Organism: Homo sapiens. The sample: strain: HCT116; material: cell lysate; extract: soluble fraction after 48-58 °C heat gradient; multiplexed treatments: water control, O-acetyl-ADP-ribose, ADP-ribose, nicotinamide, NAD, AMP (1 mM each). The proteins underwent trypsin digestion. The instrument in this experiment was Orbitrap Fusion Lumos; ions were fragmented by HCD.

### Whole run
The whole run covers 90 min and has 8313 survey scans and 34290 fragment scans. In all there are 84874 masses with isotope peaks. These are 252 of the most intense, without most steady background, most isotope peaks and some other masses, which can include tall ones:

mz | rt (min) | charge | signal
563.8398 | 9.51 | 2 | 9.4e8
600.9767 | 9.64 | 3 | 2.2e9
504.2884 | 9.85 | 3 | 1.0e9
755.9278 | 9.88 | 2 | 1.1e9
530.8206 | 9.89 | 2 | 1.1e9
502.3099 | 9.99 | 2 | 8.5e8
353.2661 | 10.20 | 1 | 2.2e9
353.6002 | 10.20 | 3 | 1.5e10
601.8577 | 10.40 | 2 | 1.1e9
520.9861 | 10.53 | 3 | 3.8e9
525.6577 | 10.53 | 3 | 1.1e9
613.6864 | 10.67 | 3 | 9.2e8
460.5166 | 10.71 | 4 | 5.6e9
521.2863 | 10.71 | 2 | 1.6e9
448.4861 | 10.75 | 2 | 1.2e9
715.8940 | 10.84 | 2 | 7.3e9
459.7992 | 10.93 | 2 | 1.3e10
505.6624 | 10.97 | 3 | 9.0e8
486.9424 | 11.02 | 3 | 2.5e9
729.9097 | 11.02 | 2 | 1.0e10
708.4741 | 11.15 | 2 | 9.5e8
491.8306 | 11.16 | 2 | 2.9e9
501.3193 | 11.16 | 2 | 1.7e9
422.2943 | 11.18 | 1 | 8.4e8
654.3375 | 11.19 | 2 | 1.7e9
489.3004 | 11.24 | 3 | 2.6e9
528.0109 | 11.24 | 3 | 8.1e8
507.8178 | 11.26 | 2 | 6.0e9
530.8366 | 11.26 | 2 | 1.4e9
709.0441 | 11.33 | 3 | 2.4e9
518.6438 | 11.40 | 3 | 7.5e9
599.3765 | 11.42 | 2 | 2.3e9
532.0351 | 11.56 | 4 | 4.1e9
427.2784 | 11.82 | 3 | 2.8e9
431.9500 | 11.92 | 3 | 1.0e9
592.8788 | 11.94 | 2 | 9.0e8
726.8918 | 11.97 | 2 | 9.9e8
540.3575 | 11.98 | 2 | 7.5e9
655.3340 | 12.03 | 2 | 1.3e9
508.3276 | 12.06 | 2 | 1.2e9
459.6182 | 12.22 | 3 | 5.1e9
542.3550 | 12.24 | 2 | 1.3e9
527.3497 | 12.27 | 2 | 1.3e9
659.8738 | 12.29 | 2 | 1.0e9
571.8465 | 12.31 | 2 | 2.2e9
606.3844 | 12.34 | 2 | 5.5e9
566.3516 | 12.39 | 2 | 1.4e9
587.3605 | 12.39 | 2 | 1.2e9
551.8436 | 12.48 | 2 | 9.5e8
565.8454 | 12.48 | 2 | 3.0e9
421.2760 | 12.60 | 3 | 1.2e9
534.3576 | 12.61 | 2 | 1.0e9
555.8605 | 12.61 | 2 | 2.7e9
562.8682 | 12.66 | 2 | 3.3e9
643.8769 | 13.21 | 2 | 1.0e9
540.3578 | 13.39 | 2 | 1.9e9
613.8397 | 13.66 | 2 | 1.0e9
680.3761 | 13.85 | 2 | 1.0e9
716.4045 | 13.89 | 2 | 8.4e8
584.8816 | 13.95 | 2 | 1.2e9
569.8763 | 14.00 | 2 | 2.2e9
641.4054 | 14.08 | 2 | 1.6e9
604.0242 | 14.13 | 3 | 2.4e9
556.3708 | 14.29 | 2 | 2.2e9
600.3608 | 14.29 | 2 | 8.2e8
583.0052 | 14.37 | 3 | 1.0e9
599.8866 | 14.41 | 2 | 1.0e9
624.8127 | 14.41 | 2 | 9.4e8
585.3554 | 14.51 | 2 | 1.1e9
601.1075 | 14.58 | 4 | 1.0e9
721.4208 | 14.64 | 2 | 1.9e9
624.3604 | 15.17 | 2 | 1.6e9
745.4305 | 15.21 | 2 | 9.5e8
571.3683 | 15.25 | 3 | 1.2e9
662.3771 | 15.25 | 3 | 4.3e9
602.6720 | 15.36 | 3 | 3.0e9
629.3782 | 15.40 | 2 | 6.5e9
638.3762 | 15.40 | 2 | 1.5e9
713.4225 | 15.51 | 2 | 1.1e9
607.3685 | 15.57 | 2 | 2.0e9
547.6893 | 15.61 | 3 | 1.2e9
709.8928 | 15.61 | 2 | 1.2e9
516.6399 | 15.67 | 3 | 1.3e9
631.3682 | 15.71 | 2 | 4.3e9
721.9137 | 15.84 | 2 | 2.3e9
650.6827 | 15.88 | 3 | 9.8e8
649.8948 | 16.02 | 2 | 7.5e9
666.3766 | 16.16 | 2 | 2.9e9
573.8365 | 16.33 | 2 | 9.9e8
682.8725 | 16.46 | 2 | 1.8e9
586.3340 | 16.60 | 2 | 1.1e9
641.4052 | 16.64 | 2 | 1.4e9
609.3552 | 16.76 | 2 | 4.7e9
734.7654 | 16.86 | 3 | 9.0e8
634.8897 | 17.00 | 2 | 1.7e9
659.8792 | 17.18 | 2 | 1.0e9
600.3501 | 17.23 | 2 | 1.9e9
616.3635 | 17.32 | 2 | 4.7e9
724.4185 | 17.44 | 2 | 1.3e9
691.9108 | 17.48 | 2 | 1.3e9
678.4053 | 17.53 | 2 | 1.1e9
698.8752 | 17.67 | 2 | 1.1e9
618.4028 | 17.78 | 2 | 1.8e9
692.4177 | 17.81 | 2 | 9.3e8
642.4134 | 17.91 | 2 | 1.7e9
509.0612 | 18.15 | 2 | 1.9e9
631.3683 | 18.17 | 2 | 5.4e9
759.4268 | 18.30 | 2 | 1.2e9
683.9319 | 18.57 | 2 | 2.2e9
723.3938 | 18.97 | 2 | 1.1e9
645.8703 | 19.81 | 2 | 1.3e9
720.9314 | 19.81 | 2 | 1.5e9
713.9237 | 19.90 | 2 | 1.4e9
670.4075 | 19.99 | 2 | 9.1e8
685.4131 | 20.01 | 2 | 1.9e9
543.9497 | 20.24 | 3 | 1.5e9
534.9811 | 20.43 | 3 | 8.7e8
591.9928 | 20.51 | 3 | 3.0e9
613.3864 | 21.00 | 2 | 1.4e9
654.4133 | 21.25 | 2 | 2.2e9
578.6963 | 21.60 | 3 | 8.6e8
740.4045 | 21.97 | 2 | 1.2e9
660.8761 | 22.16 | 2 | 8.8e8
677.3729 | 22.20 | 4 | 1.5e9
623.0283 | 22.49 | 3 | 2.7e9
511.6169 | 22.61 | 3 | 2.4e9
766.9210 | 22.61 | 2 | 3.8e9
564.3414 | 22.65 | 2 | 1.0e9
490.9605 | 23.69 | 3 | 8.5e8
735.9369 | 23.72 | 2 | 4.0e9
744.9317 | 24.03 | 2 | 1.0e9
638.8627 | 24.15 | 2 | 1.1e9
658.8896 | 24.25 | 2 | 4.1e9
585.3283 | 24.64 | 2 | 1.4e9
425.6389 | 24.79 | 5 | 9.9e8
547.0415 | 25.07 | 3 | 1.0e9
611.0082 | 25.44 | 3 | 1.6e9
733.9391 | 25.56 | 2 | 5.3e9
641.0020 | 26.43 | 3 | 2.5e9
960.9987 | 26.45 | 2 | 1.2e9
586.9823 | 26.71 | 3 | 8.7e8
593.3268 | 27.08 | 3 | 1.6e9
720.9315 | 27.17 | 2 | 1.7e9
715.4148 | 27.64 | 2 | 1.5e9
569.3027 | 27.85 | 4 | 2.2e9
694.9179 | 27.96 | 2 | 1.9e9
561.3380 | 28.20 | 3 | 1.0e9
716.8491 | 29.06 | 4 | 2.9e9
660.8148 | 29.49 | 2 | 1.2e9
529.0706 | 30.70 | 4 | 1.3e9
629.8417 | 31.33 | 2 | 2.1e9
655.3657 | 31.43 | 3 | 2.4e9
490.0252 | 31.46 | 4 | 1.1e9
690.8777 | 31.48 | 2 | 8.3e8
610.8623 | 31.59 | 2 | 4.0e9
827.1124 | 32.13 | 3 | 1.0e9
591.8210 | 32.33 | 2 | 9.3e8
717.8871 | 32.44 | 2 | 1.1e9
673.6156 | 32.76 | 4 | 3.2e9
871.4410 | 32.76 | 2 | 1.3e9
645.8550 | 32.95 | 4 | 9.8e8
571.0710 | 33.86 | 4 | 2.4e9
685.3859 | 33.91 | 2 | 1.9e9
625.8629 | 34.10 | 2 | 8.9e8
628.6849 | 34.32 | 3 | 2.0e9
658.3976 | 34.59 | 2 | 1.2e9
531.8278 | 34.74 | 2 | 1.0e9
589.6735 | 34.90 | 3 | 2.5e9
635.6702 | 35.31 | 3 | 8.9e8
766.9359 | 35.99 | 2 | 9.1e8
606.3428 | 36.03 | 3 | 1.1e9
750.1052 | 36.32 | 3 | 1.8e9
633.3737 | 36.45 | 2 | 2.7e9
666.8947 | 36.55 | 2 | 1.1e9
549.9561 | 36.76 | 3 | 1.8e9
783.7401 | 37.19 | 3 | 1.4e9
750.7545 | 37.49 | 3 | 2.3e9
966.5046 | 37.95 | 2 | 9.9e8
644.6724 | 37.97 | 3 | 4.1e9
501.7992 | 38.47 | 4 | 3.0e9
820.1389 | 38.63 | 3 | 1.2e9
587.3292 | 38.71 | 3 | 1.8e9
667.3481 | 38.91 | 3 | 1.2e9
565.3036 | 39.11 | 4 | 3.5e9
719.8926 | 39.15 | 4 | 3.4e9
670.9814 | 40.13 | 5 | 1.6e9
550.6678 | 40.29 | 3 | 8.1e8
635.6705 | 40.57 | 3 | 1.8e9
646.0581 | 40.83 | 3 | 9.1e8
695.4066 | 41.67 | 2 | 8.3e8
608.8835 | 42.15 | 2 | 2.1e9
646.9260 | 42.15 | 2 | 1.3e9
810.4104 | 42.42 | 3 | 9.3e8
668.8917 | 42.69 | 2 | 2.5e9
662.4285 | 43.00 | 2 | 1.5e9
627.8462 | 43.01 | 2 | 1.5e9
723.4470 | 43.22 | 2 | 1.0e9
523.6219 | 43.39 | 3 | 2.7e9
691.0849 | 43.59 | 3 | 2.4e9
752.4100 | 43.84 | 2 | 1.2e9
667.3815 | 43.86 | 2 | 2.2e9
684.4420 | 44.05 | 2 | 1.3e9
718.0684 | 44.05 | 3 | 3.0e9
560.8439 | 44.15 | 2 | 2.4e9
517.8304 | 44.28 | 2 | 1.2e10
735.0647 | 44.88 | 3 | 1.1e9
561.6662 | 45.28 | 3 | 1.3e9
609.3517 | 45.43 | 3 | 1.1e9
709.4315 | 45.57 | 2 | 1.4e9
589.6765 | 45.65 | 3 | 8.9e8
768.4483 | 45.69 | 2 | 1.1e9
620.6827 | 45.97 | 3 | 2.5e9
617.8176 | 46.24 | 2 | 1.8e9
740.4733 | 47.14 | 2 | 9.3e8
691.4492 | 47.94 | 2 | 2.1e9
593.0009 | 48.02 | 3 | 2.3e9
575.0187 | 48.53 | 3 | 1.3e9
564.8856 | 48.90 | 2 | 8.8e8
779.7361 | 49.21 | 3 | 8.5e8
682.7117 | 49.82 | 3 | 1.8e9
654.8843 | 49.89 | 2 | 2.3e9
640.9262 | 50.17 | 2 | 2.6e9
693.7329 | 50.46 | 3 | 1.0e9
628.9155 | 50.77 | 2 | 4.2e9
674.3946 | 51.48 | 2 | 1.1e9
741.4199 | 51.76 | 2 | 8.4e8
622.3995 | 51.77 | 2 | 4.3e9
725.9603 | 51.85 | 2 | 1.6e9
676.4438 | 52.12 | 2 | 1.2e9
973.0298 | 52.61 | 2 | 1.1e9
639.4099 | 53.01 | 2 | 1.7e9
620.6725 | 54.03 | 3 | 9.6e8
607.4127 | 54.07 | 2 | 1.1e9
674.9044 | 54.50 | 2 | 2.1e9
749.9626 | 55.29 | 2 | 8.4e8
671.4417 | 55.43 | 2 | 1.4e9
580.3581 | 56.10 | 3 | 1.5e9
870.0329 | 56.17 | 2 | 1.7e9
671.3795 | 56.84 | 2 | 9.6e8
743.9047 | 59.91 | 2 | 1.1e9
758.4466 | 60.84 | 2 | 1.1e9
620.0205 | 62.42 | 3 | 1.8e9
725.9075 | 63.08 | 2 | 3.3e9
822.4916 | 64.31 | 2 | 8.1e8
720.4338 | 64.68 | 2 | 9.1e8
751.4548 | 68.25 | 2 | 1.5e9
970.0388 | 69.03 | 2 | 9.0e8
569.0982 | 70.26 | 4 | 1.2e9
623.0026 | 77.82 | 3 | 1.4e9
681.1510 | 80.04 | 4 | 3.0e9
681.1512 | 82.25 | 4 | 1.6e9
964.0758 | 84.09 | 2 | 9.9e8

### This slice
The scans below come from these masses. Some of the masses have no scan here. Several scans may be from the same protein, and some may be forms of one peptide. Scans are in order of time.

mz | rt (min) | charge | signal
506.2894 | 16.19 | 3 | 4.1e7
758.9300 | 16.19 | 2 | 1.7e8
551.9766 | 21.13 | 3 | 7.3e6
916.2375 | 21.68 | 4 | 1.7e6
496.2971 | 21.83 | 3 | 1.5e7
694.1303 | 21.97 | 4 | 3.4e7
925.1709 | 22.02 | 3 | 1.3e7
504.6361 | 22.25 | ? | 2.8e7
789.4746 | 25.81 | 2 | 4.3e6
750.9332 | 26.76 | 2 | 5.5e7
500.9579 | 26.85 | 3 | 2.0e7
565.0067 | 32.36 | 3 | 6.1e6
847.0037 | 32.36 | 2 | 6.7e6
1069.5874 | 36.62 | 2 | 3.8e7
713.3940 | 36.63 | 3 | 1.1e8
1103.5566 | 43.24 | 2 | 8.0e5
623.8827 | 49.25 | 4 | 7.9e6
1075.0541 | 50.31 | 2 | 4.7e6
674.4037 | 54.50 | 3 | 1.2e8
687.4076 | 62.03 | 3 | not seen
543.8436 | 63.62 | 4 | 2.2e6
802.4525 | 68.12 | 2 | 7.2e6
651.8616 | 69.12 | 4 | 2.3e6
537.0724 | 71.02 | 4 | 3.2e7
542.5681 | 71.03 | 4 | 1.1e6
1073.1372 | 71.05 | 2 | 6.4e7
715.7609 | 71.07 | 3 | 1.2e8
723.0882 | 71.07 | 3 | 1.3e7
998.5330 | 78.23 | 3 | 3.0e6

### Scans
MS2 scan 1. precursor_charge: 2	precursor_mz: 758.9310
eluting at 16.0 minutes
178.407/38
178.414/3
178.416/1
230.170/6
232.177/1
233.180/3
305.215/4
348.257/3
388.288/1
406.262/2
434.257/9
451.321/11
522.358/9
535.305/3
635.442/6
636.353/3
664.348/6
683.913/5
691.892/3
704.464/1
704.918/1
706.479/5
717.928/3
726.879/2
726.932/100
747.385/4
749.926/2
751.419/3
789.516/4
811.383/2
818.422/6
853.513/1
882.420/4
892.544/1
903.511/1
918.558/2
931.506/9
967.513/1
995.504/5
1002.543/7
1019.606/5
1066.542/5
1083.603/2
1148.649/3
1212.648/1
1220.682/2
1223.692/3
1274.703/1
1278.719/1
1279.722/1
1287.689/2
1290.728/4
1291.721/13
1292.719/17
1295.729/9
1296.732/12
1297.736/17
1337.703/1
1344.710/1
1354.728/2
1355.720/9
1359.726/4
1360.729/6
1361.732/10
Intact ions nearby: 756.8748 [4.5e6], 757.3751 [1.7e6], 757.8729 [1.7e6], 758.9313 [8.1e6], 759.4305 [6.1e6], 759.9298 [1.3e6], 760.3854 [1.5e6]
Top hit: [TMTpro]-ETEM[Oxidation]ALAK[TMTpro] [high]
Source protein: Microtubule-associated protein 4 (MAP4, P27816)
Labelled peaks: y1 = 451.321; y2 = 522.358; y3 = 635.442; y4 = 706.479; y5 = 853.513; y7 = 1083.603; b1 = 434.257; b2 = 535.305; b3 = 664.348; b4 = 811.383; b5 = 882.420; b6 = 995.504; b7 = 1066.542; y5-CH4SO = 789.516; y6-CH4SO = 918.558; y7-CH4SO = 1019.606; b4-CH4SO = 747.385; b5-CH4SO = 818.422; b6-CH4SO = 931.506; b7-CH4SO = 1002.543; a1 = 406.262; a3 = 636.353; a6 = 967.513; precursor-CH4SO^2 = 726.932; precursor-H2O^2 = 749.926; intact tag = 305.215

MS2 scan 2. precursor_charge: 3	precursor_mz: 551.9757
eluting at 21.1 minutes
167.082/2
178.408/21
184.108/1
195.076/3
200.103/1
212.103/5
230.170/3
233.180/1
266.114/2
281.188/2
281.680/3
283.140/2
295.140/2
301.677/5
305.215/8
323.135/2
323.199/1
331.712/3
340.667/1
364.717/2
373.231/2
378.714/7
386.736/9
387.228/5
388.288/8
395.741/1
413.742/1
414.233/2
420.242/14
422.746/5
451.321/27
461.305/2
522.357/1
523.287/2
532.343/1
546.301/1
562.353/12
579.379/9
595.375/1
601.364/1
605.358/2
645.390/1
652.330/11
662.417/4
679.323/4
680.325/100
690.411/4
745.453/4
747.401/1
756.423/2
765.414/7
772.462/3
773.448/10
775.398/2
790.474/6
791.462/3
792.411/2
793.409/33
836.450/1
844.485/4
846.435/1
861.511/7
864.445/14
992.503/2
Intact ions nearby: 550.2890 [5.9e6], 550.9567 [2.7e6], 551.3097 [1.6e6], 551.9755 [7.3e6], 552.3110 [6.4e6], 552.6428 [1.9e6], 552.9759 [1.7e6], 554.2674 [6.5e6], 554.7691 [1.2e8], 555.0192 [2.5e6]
Top hit: [TMTpro]-DMEIAQT[Dehydrated]QK[TMTpro] [fairly high]
Source protein: Microtubule-associated protein 4 (MAP4, P27816)
Labelled peaks: y1 = 451.321; y2 = 579.379; y3 = 662.417; y3^2 = 331.712; y4 = 790.474; y4^2 = 395.741; y5 = 861.511; b1 = 420.242; b3 = 680.325; b4 = 793.409; b5 = 864.445; b6 = 992.503; y2-NH3 = 562.353; y2-NH3^2 = 281.680; y3-NH3 = 645.390; y3-NH3^2 = 323.199; y4-H2O = 772.462; y4-NH3 = 773.448; y4-H2O^2 = 386.736; y4-NH3^2 = 387.228; y5-NH3 = 844.485; y5-NH3^2 = 422.746; b4-H2O = 775.398; b5-H2O = 846.435; a2 = 523.287; a3 = 652.330; a4 = 765.414; a5 = 836.450; precursor-NH3^3 = 546.301; internal QT[Dehydrated]-CO = 184.108; internal AQ = 200.103; internal QT[Dehydrated] = 212.103; internal AQT[Dehydrated] = 283.140; intact tag = 305.215

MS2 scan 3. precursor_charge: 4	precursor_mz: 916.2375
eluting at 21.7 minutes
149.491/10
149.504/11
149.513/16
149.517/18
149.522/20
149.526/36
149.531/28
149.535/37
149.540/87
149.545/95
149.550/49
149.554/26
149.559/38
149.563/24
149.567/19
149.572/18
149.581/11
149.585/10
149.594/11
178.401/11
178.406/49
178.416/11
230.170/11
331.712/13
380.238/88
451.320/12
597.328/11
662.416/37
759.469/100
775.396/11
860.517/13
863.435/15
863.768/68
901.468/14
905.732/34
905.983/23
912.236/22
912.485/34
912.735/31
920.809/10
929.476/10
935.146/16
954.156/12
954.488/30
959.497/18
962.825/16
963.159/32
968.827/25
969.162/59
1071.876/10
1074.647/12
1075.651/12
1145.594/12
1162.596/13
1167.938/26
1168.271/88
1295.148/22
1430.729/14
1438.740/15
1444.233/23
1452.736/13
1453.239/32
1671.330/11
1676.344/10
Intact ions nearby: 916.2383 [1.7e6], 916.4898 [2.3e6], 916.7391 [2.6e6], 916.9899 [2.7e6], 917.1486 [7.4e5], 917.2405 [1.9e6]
Top hit: [TMTpro]-SSETSGIARPEEGRPVVSGTGNDITTPPNK[TMTpro] [low]
Source protein: Microtubule-associated protein 4 (MAP4, P27816), if the peptide is right
Labelled peaks: y1 = 451.320; y3 = 662.416; y3^2 = 331.712; y4 = 759.469; y4^2 = 380.238; y5 = 860.517; y7 = 1074.647; b9^2 = 597.328; b23^3 = 863.435; y7+i = 1075.651

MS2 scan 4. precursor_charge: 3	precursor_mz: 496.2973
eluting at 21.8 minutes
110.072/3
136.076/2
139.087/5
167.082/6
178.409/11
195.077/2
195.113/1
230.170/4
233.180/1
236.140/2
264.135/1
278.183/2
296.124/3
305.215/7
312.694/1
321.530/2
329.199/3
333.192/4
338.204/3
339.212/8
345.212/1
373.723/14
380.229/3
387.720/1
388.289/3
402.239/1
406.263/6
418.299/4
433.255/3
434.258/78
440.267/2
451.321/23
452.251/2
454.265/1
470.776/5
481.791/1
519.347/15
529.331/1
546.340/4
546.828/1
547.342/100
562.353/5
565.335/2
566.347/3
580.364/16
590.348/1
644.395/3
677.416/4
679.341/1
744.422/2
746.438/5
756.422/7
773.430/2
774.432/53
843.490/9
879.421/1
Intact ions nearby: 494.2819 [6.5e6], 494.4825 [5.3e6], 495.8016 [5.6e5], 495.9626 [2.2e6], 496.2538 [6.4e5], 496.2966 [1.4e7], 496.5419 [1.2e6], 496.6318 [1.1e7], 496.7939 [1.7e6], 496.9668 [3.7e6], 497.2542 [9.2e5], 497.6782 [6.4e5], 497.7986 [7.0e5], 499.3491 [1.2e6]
Top hit: [TMTpro]-ELPPS[Dehydrated]PEK[TMTpro] [fairly high]
Source protein: Microtubule-associated protein 4 (MAP4, P27816)
Labelled peaks: y1 = 451.321; y2 = 580.364; y3 = 677.416; y3^2 = 339.212; y4 = 746.438; y4^2 = 373.723; y5 = 843.490; y6^2 = 470.776; b1 = 434.258; b2 = 547.342; b3 = 644.395; y2-H2O = 562.353; b2-H2O = 529.331; a1 = 406.263; a2 = 519.347; internal PS[Dehydrated]-CO = 139.087; internal PS[Dehydrated] = 167.082; internal PP = 195.113; internal PPS[Dehydrated] = 264.135; internal S[Dehydrated]PE = 296.124; intact tag = 305.215

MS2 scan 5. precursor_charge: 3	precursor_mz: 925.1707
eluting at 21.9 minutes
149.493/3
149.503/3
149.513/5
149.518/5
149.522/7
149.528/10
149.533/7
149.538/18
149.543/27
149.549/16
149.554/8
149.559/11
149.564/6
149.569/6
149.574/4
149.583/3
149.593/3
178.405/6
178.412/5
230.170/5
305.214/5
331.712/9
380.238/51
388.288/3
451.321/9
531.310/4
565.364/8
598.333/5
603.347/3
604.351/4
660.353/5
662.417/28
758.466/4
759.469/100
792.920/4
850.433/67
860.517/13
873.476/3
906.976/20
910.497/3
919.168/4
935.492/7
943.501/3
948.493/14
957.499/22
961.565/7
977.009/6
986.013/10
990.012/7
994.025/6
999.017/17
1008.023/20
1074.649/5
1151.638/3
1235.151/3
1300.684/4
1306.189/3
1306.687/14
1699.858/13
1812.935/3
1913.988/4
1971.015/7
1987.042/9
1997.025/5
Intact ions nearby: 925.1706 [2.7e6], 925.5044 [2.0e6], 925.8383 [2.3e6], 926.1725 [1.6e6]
Top hit: [TMTpro]-PEEGRPVVSGTGNDITTPPNK[TMTpro] [high]
Source protein: Microtubule-associated protein 4 (MAP4, P27816)
Labelled peaks: y1 = 451.321; y2 = 565.364; y3 = 662.417; y3^2 = 331.712; y4 = 759.469; y4^2 = 380.238; y5 = 860.517; y6 = 961.565; y7 = 1074.649; b2 = 531.310; b3 = 660.353; b5 = 873.476; b13^2 = 792.920; b14 = 1699.858; b14^2 = 850.433; b15 = 1812.935; b15^2 = 906.976; b16 = 1913.988; b16^2 = 957.499; b17^2 = 1008.023; b8-NH3 = 1151.638; b16-H2O^2 = 948.493; b17-H2O = 1997.025; b17-H2O^2 = 999.017; precursor-H2O^3 = 919.168; intact tag = 305.214

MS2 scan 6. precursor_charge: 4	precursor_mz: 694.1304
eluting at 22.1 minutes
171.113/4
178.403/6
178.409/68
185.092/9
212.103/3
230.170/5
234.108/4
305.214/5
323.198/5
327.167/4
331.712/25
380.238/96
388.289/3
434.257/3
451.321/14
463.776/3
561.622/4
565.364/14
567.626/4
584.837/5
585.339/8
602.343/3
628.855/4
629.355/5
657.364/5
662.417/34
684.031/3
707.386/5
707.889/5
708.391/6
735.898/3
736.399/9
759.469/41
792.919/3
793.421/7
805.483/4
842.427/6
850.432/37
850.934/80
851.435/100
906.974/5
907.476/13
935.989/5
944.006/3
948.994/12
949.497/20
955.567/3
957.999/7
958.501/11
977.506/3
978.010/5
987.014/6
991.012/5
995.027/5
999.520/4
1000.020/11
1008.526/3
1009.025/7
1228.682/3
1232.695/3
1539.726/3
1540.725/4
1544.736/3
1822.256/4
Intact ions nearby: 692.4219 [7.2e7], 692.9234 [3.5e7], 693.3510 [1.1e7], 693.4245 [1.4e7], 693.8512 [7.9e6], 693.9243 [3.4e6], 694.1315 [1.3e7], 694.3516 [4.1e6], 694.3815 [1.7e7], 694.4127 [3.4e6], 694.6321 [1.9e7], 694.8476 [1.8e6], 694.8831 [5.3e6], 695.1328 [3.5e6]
The same neutral mass as scan 5, in a different charge state and at about the same time. The peaks in common include scan 5's b14^2, b15^2, y1, y2, y3, y3^2, y4 and y4^2.
Top hit: [TMTpro]-PEEGRPVVSGTGNDITTPPNK[TMTpro] [high]
Source protein: Microtubule-associated protein 4 (MAP4, P27816)
Labelled peaks: y1 = 451.321; y2 = 565.364; y3 = 662.417; y3^2 = 331.712; y4 = 759.469; y4^2 = 380.238; b8^2 = 584.837; b11^2 = 707.386; b12^2 = 735.898; b13^2 = 792.919; b14^2 = 850.432; b15^2 = 906.974; y3-NH3^2 = 323.198; b16-NH3^2 = 948.994; intact tag = 305.214; b11^2+i = 707.889; b11^2+2i = 708.391; b16-NH3^2+i = 949.497

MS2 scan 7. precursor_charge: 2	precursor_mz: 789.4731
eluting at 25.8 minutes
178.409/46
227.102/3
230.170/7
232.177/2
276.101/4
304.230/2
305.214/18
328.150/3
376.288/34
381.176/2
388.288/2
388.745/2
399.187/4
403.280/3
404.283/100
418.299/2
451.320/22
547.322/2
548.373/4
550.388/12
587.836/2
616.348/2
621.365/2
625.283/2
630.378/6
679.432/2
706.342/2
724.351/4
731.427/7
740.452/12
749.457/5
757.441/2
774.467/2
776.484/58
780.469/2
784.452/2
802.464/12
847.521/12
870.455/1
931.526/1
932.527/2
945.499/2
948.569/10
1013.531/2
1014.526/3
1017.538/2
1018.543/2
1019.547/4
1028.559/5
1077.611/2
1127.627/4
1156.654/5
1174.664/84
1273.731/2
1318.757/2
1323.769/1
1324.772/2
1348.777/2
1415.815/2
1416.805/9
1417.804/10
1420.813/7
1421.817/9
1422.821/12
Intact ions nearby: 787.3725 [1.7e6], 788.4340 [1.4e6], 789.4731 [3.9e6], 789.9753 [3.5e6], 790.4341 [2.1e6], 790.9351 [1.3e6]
Top hit: [TMTpro]-VPETAPEVK[TMTpro] [high]
Source protein: E3 ubiquitin-protein ligase UBR3 (UBR3, Q6ZT12)
Labelled peaks: y1 = 451.320; y2 = 550.388; y3 = 679.432; y4 = 776.484; y4^2 = 388.745; y5 = 847.521; y6 = 948.569; y7 = 1077.611; y8 = 1174.664; y8^2 = 587.836; b1 = 404.283; b3 = 630.378; b4 = 731.427; b5 = 802.464; b7 = 1028.559; b8 = 1127.627; y8-H2O = 1156.654; b5-H2O = 784.452; a1 = 376.288; a5 = 774.467; precursor-H2O^2 = 780.469; internal PE = 227.102; internal PET = 328.150; internal PETA = 399.187; internal PETAPE = 625.283; intact tag = 305.214

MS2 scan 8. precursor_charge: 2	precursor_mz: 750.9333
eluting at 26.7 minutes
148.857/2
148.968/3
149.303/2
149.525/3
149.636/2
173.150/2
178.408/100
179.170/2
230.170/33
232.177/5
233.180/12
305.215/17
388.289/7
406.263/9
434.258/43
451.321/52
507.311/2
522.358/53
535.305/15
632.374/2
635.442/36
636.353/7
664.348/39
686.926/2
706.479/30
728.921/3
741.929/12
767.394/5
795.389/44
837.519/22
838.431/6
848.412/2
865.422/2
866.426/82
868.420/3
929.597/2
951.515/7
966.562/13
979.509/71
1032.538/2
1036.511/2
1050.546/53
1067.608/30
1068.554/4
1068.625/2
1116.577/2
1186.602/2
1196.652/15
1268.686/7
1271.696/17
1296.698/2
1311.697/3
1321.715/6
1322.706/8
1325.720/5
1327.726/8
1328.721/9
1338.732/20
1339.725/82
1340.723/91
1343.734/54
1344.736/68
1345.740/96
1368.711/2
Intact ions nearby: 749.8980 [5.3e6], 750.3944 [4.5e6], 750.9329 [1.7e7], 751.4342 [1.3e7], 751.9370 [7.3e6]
Relative to scan 1, this peptide measures about 16.00 Da lighter. The peaks in common include that scan's b1, b2, b3, y1, y2, y3 and y4. Shifted by that mass: that scan's b4 to 795.389, b5 to 866.426, b6 to 979.509, b7 to 1050.546, y5 to 837.519.
Top hit: [TMTpro]-ETEMALAK[TMTpro] [high]
Source protein: Microtubule-associated protein 4 (MAP4, P27816)
Labelled peaks: y1 = 451.321; y2 = 522.358; y3 = 635.442; y4 = 706.479; y5 = 837.519; y6 = 966.562; y7 = 1067.608; b1 = 434.258; b2 = 535.305; b3 = 664.348; b4 = 795.389; b5 = 866.426; b6 = 979.509; b7 = 1050.546; b5-H2O = 848.412; b7-H2O = 1032.538; a1 = 406.263; a2 = 507.311; a3 = 636.353; a4 = 767.394; a5 = 838.431; a6 = 951.515; precursor-H2O^2 = 741.929; intact tag = 305.215

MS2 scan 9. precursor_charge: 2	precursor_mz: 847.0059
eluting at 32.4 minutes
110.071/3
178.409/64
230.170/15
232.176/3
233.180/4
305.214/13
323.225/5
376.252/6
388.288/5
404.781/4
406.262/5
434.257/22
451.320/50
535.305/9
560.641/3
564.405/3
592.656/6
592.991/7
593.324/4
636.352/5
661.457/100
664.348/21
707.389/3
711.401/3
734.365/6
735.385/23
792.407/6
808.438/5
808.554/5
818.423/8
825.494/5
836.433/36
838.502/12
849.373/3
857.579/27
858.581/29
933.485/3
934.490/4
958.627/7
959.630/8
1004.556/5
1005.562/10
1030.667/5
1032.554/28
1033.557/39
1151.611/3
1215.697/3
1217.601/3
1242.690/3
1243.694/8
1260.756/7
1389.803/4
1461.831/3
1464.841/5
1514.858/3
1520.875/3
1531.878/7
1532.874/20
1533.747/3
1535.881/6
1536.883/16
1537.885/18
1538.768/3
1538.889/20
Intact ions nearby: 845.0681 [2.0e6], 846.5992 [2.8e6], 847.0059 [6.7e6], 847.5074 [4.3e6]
Top hit: [TMTpro]-ETEATPVPIK[TMTpro] [high]
Source protein: Microtubule-associated protein 4 (MAP4, P27816)
Labelled peaks: y1 = 451.320; y2 = 564.405; y3 = 661.457; y5 = 857.579; y6 = 958.627; b1 = 434.257; b2 = 535.305; b3 = 664.348; b4 = 735.385; b5 = 836.433; b6 = 933.485; b7 = 1032.554; b9 = 1242.690; b5-H2O = 818.423; a1 = 406.262; a3 = 636.352; a4 = 707.389; a5 = 808.438; a7 = 1004.556; intact tag = 305.214; y5+i = 858.581; b6+i = 934.490

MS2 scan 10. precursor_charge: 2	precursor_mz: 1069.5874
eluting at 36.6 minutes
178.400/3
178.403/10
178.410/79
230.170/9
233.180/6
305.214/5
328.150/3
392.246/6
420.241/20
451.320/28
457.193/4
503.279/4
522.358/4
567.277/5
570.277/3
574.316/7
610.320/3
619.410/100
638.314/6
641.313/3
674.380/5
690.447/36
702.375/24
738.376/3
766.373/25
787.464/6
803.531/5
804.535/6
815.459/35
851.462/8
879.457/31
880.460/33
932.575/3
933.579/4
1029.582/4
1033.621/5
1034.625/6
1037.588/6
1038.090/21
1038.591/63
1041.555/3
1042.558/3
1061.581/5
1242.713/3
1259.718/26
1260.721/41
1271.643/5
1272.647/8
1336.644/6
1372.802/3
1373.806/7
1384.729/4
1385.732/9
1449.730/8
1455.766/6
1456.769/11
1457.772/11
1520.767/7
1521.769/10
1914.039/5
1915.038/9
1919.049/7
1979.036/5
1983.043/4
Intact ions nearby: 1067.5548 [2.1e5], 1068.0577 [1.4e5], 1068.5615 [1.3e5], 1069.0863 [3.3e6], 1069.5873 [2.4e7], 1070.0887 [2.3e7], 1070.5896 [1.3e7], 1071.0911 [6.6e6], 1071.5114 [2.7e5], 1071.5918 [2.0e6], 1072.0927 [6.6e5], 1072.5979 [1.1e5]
Top hit: [TMTpro]-DM[Oxidation]AQLPETEIAPAK[TMTpro] [high]
Source protein: Microtubule-associated protein 4 (MAP4, P27816)
Labelled peaks: y1 = 451.320; y2 = 522.358; y3 = 619.410; y4 = 690.447; y5 = 803.531; y6 = 932.575; y7 = 1033.621; y9 = 1259.718; y10 = 1372.802; b1 = 420.241; b2 = 567.277; b3 = 638.314; b4 = 766.373; b5 = 879.457; y13-NH3^2 = 851.462; b2-CH4SO = 503.279; b3-CH4SO = 574.316; b4-CH4SO = 702.375; b5-CH4SO = 815.459; b7-CH4SO = 1041.555; b9-CH4SO = 1271.643; b10-CH4SO = 1384.729; b11-CH4SO = 1455.766; a1 = 392.246; a3 = 610.320; a4 = 738.376; precursor-CH4SO^2 = 1037.588; internal PET = 328.150; internal PETE = 457.193; internal PETEI = 570.277; internal PETEIA = 641.313; intact tag = 305.214; b5+i = 880.460; y7+i = 1034.625; y9+i = 1260.721

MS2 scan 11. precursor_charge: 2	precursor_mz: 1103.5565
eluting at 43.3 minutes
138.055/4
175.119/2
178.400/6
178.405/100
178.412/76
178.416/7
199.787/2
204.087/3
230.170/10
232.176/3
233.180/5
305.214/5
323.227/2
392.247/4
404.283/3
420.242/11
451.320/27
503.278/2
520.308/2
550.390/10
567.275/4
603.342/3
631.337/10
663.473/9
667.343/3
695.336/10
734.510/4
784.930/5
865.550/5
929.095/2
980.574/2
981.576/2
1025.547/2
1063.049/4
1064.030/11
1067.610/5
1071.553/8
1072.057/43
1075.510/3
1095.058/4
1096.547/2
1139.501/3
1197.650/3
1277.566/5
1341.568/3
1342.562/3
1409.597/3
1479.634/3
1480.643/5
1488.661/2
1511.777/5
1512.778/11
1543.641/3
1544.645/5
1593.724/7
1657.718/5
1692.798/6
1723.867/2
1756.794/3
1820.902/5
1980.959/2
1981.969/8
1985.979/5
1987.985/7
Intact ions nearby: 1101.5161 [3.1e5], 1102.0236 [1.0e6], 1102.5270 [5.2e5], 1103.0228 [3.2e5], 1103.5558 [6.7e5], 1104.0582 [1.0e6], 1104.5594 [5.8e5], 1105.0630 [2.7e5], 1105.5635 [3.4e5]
Top hit: [TMTpro]-DM[Oxidation]QPSMESDMALVK[TMTpro] [high]
Source protein: Microtubule-associated protein 4 (MAP4, P27816)
Labelled peaks: y1 = 451.320; y2 = 550.390; y3 = 663.473; y4 = 734.510; y5 = 865.550; y6 = 980.574; y7 = 1067.610; y11 = 1511.777; b1 = 420.242; b2 = 567.275; b3 = 695.336; b7 = 1139.501; b9 = 1341.568; b11 = 1543.641; b2-CH4SO = 503.278; b3-CH4SO = 631.337; b7-CH4SO = 1075.510; b9-CH4SO = 1277.566; b11-CH4SO = 1479.634; a1 = 392.247; a3 = 667.343; precursor-CH4SO^2 = 1071.553; intact tag = 305.214; y6+i = 981.576; b9+i = 1342.562; b11-CH4SO+i = 1480.643

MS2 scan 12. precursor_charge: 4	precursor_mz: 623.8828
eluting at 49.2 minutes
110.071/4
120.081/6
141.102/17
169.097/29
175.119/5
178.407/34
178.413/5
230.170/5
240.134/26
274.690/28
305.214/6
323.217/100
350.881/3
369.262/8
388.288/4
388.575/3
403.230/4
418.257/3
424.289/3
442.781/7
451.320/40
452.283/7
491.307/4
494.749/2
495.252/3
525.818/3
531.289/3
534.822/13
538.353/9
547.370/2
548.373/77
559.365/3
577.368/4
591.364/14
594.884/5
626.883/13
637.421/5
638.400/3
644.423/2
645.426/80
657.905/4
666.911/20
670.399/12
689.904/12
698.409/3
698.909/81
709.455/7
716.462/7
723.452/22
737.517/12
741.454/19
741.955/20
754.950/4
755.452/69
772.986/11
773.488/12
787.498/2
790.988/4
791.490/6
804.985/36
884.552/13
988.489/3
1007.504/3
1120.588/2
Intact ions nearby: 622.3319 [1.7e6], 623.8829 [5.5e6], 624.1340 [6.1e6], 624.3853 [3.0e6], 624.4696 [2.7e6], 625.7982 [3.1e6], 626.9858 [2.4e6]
Top hit: [TMTpro]-K[TMTpro]PM[Oxidation]SLASGLVPAAPPK[TMTpro] [high]
Source protein: Microtubule-associated protein 4 (MAP4, P27816)
Labelled peaks: y1 = 451.320; y2 = 548.373; y2^2 = 274.690; y3 = 645.426; y3^2 = 323.217; y4 = 716.462; y5 = 787.498; y6 = 884.552; y6^2 = 442.781; y9^2 = 577.368; b1 = 737.517; b1^2 = 369.262; b3^2 = 491.307; b4^2 = 534.822; b5^2 = 591.364; b6^2 = 626.883; b7^2 = 670.399; b8^2 = 698.909; b9^2 = 755.452; b10^2 = 804.985; b4-H2O^2 = 525.818; b8-H2O^2 = 689.904; internal PA-CO = 141.102; internal PA = 169.097; internal PAA = 240.134; intact tag = 305.214

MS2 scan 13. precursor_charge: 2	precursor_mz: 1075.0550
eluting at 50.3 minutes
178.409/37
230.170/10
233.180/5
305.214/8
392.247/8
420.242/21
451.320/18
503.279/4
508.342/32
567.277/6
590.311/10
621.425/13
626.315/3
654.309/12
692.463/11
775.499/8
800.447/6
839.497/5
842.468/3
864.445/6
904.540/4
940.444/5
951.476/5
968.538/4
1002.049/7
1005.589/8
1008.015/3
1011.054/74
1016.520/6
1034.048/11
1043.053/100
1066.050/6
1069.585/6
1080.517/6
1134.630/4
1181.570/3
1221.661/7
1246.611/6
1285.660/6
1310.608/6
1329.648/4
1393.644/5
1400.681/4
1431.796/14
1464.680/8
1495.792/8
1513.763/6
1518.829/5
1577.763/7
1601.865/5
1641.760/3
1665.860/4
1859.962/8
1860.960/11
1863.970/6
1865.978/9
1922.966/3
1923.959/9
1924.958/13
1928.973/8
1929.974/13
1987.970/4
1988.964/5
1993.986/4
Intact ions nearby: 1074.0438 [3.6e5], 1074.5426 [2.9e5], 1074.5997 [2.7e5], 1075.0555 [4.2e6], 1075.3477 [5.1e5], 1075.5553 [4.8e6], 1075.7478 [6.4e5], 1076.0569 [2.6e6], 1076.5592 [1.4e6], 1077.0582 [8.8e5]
Top hit: [TMTpro]-DM[Oxidation]SPLSETEM[Oxidation]ALGK[TMTpro] [high]
Source protein: Microtubule-associated protein 4 (MAP4, P27816)
Labelled peaks: y1 = 451.320; y2 = 508.342; y3 = 621.425; y4 = 692.463; y5 = 839.497; y6 = 968.538; y7 = 1069.585; y9 = 1285.660; y11 = 1495.792; b1 = 420.242; b2 = 567.277; b3 = 654.309; b5 = 864.445; b6 = 951.476; b7 = 1080.517; b8 = 1181.570; b9 = 1310.608; b12 = 1641.760; y5-CH4SO = 775.499; y6-CH4SO = 904.540; y7-CH4SO = 1005.589; y8-CH4SO = 1134.630; y9-CH4SO = 1221.661; y11-CH4SO = 1431.796; y12-CH4SO = 1518.829; y13-CH4SO = 1665.860; b2-CH4SO = 503.279; b3-CH4SO = 590.311; b5-CH4SO = 800.447; b7-CH4SO = 1016.520; b9-CH4SO = 1246.611; b10-CH4SO = 1393.644; b11-CH4SO = 1464.680; b12-CH4SO = 1577.763; a1 = 392.247; a3 = 626.315; precursor-CH4SO^2 = 1043.053; precursor-H2O^2 = 1066.050; intact tag = 305.214

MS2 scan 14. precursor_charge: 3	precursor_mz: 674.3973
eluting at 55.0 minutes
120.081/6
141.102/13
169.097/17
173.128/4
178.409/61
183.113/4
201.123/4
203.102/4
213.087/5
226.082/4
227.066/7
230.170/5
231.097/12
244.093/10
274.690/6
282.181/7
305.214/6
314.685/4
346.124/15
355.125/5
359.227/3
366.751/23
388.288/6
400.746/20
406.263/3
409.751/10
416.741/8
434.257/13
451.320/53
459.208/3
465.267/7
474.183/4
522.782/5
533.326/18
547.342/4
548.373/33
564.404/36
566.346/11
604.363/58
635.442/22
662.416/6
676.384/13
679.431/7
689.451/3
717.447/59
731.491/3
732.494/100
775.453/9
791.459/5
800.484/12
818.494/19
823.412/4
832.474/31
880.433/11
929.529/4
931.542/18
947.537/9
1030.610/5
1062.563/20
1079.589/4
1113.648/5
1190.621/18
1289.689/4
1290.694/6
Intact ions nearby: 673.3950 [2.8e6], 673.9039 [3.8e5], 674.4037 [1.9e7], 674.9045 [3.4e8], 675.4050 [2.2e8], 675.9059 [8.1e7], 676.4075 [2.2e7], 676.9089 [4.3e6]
Top hit: [TMTpro]-EVALTEDQVPALK[TMTpro] [high]
Source protein: Microtubule-associated protein 4 (MAP4, P27816)
Labelled peaks: y1 = 451.320; y2 = 564.404; y3 = 635.442; y4 = 732.494; y4^2 = 366.751; b1 = 434.257; b2 = 533.326; b3 = 604.363; b4 = 717.447; b5 = 818.494; b6 = 947.537; b7 = 1062.563; b8 = 1190.621; b9 = 1289.689; b5-H2O = 800.484; b6-H2O = 929.529; a1 = 406.263; a4 = 689.451; internal PA-CO = 141.102; internal PA = 169.097; internal TE-CO = 203.102; internal TE-H2O = 213.087; internal TE = 231.097; internal DQ = 244.093; internal PAL = 282.181; internal TED = 346.124; internal LTED = 459.208; internal TEDQ = 474.183; intact tag = 305.214; b9+i = 1290.694

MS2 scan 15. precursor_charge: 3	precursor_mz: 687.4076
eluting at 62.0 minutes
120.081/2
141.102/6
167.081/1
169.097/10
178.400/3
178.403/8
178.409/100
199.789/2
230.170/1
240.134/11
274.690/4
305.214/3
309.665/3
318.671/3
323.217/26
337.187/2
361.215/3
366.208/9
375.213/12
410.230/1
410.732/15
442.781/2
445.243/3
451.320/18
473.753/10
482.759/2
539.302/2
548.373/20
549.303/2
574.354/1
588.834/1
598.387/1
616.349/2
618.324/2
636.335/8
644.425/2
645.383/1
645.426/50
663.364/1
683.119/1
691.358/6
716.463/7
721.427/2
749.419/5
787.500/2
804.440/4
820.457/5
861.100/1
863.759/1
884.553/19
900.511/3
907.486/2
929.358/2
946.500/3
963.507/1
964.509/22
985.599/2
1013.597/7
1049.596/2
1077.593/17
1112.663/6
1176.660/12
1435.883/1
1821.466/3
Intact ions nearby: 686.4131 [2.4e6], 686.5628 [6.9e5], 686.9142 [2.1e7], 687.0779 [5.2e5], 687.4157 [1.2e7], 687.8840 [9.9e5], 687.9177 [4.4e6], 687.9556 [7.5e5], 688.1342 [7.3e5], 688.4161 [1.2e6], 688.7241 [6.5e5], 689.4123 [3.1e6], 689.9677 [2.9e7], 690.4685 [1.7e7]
Compared with scan 12, the neutral mass is about 432.30 Da lighter. The peaks in common include that scan's y2, y2^2, y3, y3^2, y4, y5, y6 and y6^2.
Top hit: [TMTpro]-PM[Oxidation]SLASGLVPAAPPK[TMTpro] [fairly high]
Source protein: Microtubule-associated protein 4 (MAP4, P27816)
Labelled peaks: y1 = 451.320; y2 = 548.373; y2^2 = 274.690; y3 = 645.426; y3^2 = 323.217; y4 = 716.463; y5 = 787.500; y6 = 884.553; y6^2 = 442.781; b2 = 549.303; b3 = 636.335; b4 = 749.419; b5 = 820.457; b6 = 907.486; b7 = 964.509; b8 = 1077.593; b9 = 1176.660; b3-H2O = 618.324; b7-CH4SO = 900.511; b7-H2O = 946.500; b8-CH4SO = 1013.597; b9-CH4SO = 1112.663; a4 = 721.427; a8 = 1049.596; internal PA-CO = 141.102; internal PA = 169.097; internal PAA = 240.134; internal PAAP = 337.187; intact tag = 305.214

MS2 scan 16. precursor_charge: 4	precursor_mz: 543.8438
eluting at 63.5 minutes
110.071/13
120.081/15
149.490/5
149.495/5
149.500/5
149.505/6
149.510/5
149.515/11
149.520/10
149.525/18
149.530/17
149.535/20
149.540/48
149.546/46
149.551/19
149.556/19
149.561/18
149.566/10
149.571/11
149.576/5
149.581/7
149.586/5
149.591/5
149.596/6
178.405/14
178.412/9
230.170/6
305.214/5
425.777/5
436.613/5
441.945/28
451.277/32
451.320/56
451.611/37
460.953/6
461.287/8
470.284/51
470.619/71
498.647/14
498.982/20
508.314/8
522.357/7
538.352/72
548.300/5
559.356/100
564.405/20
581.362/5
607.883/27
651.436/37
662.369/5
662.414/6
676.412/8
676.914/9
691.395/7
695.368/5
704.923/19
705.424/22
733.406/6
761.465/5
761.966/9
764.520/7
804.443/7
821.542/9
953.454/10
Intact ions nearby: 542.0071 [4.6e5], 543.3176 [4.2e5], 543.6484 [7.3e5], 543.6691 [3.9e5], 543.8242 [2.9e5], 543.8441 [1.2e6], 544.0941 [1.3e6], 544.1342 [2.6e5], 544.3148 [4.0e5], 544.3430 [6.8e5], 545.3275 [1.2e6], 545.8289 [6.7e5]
Top hit: [TMTpro]-YLLRPLGPHGLLSK[TMTpro] [high]
Source protein: Heparanase (HPSE, Q9Y251)
Labelled peaks: y1 = 451.320; y2 = 538.352; y3 = 651.436; y4 = 764.520; y5 = 821.542; b2 = 581.362; b4^2 = 425.777; b7^2 = 559.356; b8^2 = 607.883; b9^2 = 676.412; b9^3 = 451.277; b10^2 = 704.923; b10^3 = 470.284; b11^2 = 761.465; H immonium = 110.071; intact tag = 305.214; b9^3+i = 451.611; b10^3+i = 470.619; b9^2+i = 676.914; b10^2+i = 705.424; b11^2+i = 761.966

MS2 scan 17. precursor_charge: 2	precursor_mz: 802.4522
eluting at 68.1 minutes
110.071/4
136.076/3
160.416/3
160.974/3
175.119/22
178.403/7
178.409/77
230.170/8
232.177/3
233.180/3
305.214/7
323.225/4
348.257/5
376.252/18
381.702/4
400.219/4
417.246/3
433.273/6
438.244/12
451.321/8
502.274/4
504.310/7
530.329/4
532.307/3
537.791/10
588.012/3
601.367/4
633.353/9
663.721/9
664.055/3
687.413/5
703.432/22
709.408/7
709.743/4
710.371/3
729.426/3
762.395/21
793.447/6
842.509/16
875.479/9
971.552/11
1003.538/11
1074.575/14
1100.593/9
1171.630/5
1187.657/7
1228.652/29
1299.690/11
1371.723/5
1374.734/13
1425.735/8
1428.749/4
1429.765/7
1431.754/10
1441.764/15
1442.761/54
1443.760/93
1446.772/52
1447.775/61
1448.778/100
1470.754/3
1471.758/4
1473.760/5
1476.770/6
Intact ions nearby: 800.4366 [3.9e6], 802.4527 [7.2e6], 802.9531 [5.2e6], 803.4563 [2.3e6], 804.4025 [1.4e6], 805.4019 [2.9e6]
Top hit: [TMTpro]-AGAEELQALLER [high]
Source protein: E3 ubiquitin-protein ligase UBR3 (UBR3, Q6ZT12)
Labelled peaks: y1 = 175.119; y3 = 417.246; y4 = 530.329; y5 = 601.367; y6 = 729.426; y7 = 842.509; y8 = 971.552; y9 = 1100.593; y10 = 1171.630; y11 = 1228.652; b1 = 376.252; b2 = 433.273; b3 = 504.310; b4 = 633.353; b5 = 762.395; b6 = 875.479; b7 = 1003.538; b8 = 1074.575; b9 = 1187.657; y3-NH3 = 400.219; a1 = 348.257; precursor-H2O^2 = 793.447; intact tag = 305.214

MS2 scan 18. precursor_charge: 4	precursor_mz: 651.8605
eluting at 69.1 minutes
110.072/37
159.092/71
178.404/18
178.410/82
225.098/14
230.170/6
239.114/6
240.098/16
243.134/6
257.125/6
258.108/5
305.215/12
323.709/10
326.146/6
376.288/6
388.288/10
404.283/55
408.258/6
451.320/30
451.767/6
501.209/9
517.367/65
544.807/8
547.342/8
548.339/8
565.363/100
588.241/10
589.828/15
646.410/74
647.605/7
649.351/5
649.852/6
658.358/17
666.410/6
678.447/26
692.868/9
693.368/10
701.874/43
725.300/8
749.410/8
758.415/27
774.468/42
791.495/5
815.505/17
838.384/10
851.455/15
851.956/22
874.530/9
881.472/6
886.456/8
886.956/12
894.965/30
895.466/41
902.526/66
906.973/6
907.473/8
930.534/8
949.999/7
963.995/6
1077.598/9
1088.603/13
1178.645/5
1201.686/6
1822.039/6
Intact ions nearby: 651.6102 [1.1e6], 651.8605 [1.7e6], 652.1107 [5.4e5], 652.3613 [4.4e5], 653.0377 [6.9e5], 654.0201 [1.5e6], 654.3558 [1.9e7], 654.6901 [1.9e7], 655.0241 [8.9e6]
Top hit: [TMTpro]-VLEQQWISHTFDHINK[TMTpro] as its M+1 isotope [high]
Source protein: E3 ubiquitin-protein ligase UBR3 (UBR3, Q6ZT12)
Labelled peaks: y1 = 451.320; y2 = 565.363; y3 = 678.447; y4 = 815.505; y4^2 = 408.258; y5 = 930.534; y6 = 1077.598; y7 = 1178.645; y7^2 = 589.828; y8^2 = 658.358; y9^2 = 701.874; y10^2 = 758.415; y11^2 = 851.455; b1 = 404.283; b2 = 517.367; b3 = 646.410; b4 = 774.468; b5 = 902.526; b6 = 1088.603; b7 = 1201.686; b12^2 = 894.965; y2-NH3 = 548.339; y8-H2O^2 = 649.351; y9-H2O^2 = 692.868; y10-H2O^2 = 749.410; y12-NH3^2 = 906.973; b12-NH3^2 = 886.456; a1 = 376.288; a5 = 874.530; internal SH = 225.098; internal HT = 239.114; internal EQ-H2O = 240.098; internal LE = 243.134; internal QQ = 257.125; internal EQ = 258.108; internal SHT = 326.146; internal HTFD = 501.209; H immonium = 110.072; W immonium = 159.092; intact tag = 305.215; y8-H2O^2+i = 649.852; y9-H2O^2+i = 693.368; y11^2+i = 851.956; b12-NH3^2+i = 886.956; b12^2+i = 895.466; y12-NH3^2+i = 907.473

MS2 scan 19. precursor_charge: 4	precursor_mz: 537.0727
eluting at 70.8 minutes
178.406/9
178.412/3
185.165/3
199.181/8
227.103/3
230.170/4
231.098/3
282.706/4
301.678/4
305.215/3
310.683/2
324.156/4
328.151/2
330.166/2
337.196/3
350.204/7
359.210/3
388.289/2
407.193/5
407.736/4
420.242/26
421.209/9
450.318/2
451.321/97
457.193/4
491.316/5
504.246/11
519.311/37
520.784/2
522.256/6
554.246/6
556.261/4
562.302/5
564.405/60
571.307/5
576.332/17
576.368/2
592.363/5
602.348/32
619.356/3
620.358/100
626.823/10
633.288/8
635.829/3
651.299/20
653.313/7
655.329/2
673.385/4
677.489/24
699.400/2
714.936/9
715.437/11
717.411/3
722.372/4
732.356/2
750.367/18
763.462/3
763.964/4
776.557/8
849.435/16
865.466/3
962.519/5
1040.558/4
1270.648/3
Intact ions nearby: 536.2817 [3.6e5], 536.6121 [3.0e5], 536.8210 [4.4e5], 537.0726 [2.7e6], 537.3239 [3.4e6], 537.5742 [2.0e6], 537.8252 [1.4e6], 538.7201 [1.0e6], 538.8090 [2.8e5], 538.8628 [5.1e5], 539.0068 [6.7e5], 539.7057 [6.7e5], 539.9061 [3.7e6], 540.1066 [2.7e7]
Top hit: [TMTpro]-DVTPPPETEVVLIK[TMTpro] [high]
Source protein: Microtubule-associated protein 4 (MAP4, P27816)
Labelled peaks: y1 = 451.321; y2 = 564.405; y2^2 = 282.706; y3 = 677.489; y4 = 776.557; y10^2 = 714.936; y11^2 = 763.462; b1 = 420.242; b2 = 519.311; b3 = 620.358; b4 = 717.411; b7 = 1040.558; b9 = 1270.648; b3-H2O = 602.348; b4-H2O = 699.400; a2 = 491.316; a3 = 592.363; internal PE = 227.103; internal ET = 231.098; internal PPE = 324.156; internal PET = 328.151; internal TEV = 330.166; internal PPPE = 421.209; internal PETE = 457.193; internal PPPET = 522.256; internal PPETE = 554.246; internal PETEV = 556.261; internal PPPETE = 651.299; internal PPETEV = 653.313; internal PETEVV = 655.329; intact tag = 305.215; y10^2+i = 715.437; y11^2+i = 763.964

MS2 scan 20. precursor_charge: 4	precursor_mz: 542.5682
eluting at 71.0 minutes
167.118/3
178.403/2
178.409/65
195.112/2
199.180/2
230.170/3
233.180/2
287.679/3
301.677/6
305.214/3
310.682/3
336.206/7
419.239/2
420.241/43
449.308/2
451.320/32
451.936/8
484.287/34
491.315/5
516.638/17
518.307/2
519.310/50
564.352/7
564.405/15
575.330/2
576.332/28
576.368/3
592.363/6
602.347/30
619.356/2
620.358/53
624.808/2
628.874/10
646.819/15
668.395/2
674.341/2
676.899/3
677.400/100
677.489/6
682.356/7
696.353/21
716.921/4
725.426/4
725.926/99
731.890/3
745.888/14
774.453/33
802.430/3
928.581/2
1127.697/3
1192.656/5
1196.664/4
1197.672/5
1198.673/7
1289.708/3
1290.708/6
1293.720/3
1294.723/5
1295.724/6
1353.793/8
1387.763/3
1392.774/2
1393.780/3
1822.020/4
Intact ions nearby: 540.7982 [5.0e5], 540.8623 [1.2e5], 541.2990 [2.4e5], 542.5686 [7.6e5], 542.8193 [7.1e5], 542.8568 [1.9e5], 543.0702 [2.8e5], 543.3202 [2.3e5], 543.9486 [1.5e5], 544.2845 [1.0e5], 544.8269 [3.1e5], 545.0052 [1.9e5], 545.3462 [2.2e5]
Compared with scan 19, the neutral mass is about 21.98 Da heavier. Shared peaks include scan 19's b1, b2, b3, y1, y2 and y3. Moved by the same mass, divided by the ion's charge: that scan's y10^2 to 725.926, y11^2 to 774.453.
Top hit: [TMTpro]-DVTPPPETEVVLIK[TMTpro] with a sodium ion in place of a proton (+21.982 Da); the site is not settled [fairly high]
Source protein: Microtubule-associated protein 4 (MAP4, P27816)
Labelled peaks: y1 = 451.320; y2 = 564.405; y3 = 677.489; y7 = 1127.697; y7^2 = 564.352; y8^2 = 628.874; y9 = 1353.793; y9^2 = 677.400; y10^2 = 725.926; y11^2 = 774.453; b1 = 420.241; b2 = 519.310; b3 = 620.358; y9-H2O^2 = 668.395; y10-H2O^2 = 716.921; b3-H2O = 602.347; a2 = 491.315; a3 = 592.363; internal PP-CO = 167.118; internal PP = 195.112; intact tag = 305.214

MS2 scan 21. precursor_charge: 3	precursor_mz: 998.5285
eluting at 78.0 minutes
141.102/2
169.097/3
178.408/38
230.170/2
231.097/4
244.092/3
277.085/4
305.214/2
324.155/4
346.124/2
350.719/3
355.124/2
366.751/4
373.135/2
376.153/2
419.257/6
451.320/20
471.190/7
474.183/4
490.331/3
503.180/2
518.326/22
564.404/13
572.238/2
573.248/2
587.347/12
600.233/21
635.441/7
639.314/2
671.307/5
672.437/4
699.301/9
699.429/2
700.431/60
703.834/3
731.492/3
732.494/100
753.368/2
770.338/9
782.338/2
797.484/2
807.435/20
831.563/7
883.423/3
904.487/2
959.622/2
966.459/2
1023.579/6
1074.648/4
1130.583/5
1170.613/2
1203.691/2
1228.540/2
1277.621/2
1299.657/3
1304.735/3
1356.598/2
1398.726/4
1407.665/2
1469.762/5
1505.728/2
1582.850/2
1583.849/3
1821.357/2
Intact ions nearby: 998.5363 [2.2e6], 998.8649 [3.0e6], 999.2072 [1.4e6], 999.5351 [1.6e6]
Top hit: no confident match

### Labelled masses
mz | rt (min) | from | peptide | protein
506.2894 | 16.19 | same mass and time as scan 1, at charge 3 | [TMTpro]-ETEM[Oxidation]ALAK[TMTpro] | MAP4
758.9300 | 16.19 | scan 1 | [TMTpro]-ETEM[Oxidation]ALAK[TMTpro] | MAP4
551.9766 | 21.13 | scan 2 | [TMTpro]-DMEIAQT[Dehydrated]QK[TMTpro] | MAP4
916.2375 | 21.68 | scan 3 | [TMTpro]-SSETSGIARPEEGRPVVSGTGNDITTPPNK[TMTpro] (uncertain) | MAP4, if the peptide is right
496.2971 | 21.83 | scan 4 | [TMTpro]-ELPPS[Dehydrated]PEK[TMTpro] | MAP4
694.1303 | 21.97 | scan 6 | [TMTpro]-PEEGRPVVSGTGNDITTPPNK[TMTpro] | MAP4
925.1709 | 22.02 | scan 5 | [TMTpro]-PEEGRPVVSGTGNDITTPPNK[TMTpro] | MAP4
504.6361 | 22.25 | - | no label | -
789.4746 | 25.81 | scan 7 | [TMTpro]-VPETAPEVK[TMTpro] | UBR3
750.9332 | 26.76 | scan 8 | [TMTpro]-ETEMALAK[TMTpro] | MAP4
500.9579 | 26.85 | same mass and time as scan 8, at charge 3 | [TMTpro]-ETEMALAK[TMTpro] | MAP4
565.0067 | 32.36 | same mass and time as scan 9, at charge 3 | [TMTpro]-ETEATPVPIK[TMTpro] | MAP4
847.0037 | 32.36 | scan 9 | [TMTpro]-ETEATPVPIK[TMTpro] | MAP4
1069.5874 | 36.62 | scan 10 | [TMTpro]-DM[Oxidation]AQLPETEIAPAK[TMTpro] | MAP4
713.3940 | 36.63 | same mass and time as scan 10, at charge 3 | [TMTpro]-DM[Oxidation]AQLPETEIAPAK[TMTpro] | MAP4
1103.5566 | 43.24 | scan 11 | [TMTpro]-DM[Oxidation]QPSMESDMALVK[TMTpro] | MAP4
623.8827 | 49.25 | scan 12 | [TMTpro]-K[TMTpro]PM[Oxidation]SLASGLVPAAPPK[TMTpro] | MAP4
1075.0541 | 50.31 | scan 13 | [TMTpro]-DM[Oxidation]SPLSETEM[Oxidation]ALGK[TMTpro] | MAP4
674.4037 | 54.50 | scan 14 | [TMTpro]-EVALTEDQVPALK[TMTpro] | MAP4
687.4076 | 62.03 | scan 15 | [TMTpro]-PM[Oxidation]SLASGLVPAAPPK[TMTpro] | MAP4
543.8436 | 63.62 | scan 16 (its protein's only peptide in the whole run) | [TMTpro]-YLLRPLGPHGLLSK[TMTpro] | HPSE (rests on one peptide)
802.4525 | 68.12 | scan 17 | [TMTpro]-AGAEELQALLER | UBR3
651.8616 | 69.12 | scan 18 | [TMTpro]-VLEQQWISHTFDHINK[TMTpro] as its M+1 isotope | UBR3
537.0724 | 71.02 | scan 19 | [TMTpro]-DVTPPPETEVVLIK[TMTpro] | MAP4
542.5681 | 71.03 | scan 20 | [TMTpro]-DVTPPPETEVVLIK[TMTpro] and a sodium ion in place of a proton (+21.982 Da), position not fixed by the fragments | MAP4
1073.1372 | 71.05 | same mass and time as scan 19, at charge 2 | [TMTpro]-DVTPPPETEVVLIK[TMTpro] | MAP4
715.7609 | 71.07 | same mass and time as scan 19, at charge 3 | [TMTpro]-DVTPPPETEVVLIK[TMTpro] | MAP4
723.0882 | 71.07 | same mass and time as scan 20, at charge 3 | [TMTpro]-DVTPPPETEVVLIK[TMTpro] + a sodium ion in place of a proton (+21.982 Da) (site open) | MAP4
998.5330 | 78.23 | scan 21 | no label | -

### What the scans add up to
- Scans 1, 2, 4, 5, 6, 8, 9, 10, 11, 12, 13, 14, 15, 19 and 20: 12 peptides of Microtubule-associated protein 4 (MAP4, P27816). These scans cover residues 255-262, 291-304, 477-490, 505-532, 541-553, 581-599, 671-699 and 739-754 of its 1152 residues. Scan 3 may belong here too.
- Scans 7, 17 and 18: 3 peptides of E3 ubiquitin-protein ligase UBR3 (UBR3, Q6ZT12). These scans cover residues 46-57, 1004-1012 and 1864-1879 of its 1888 residues.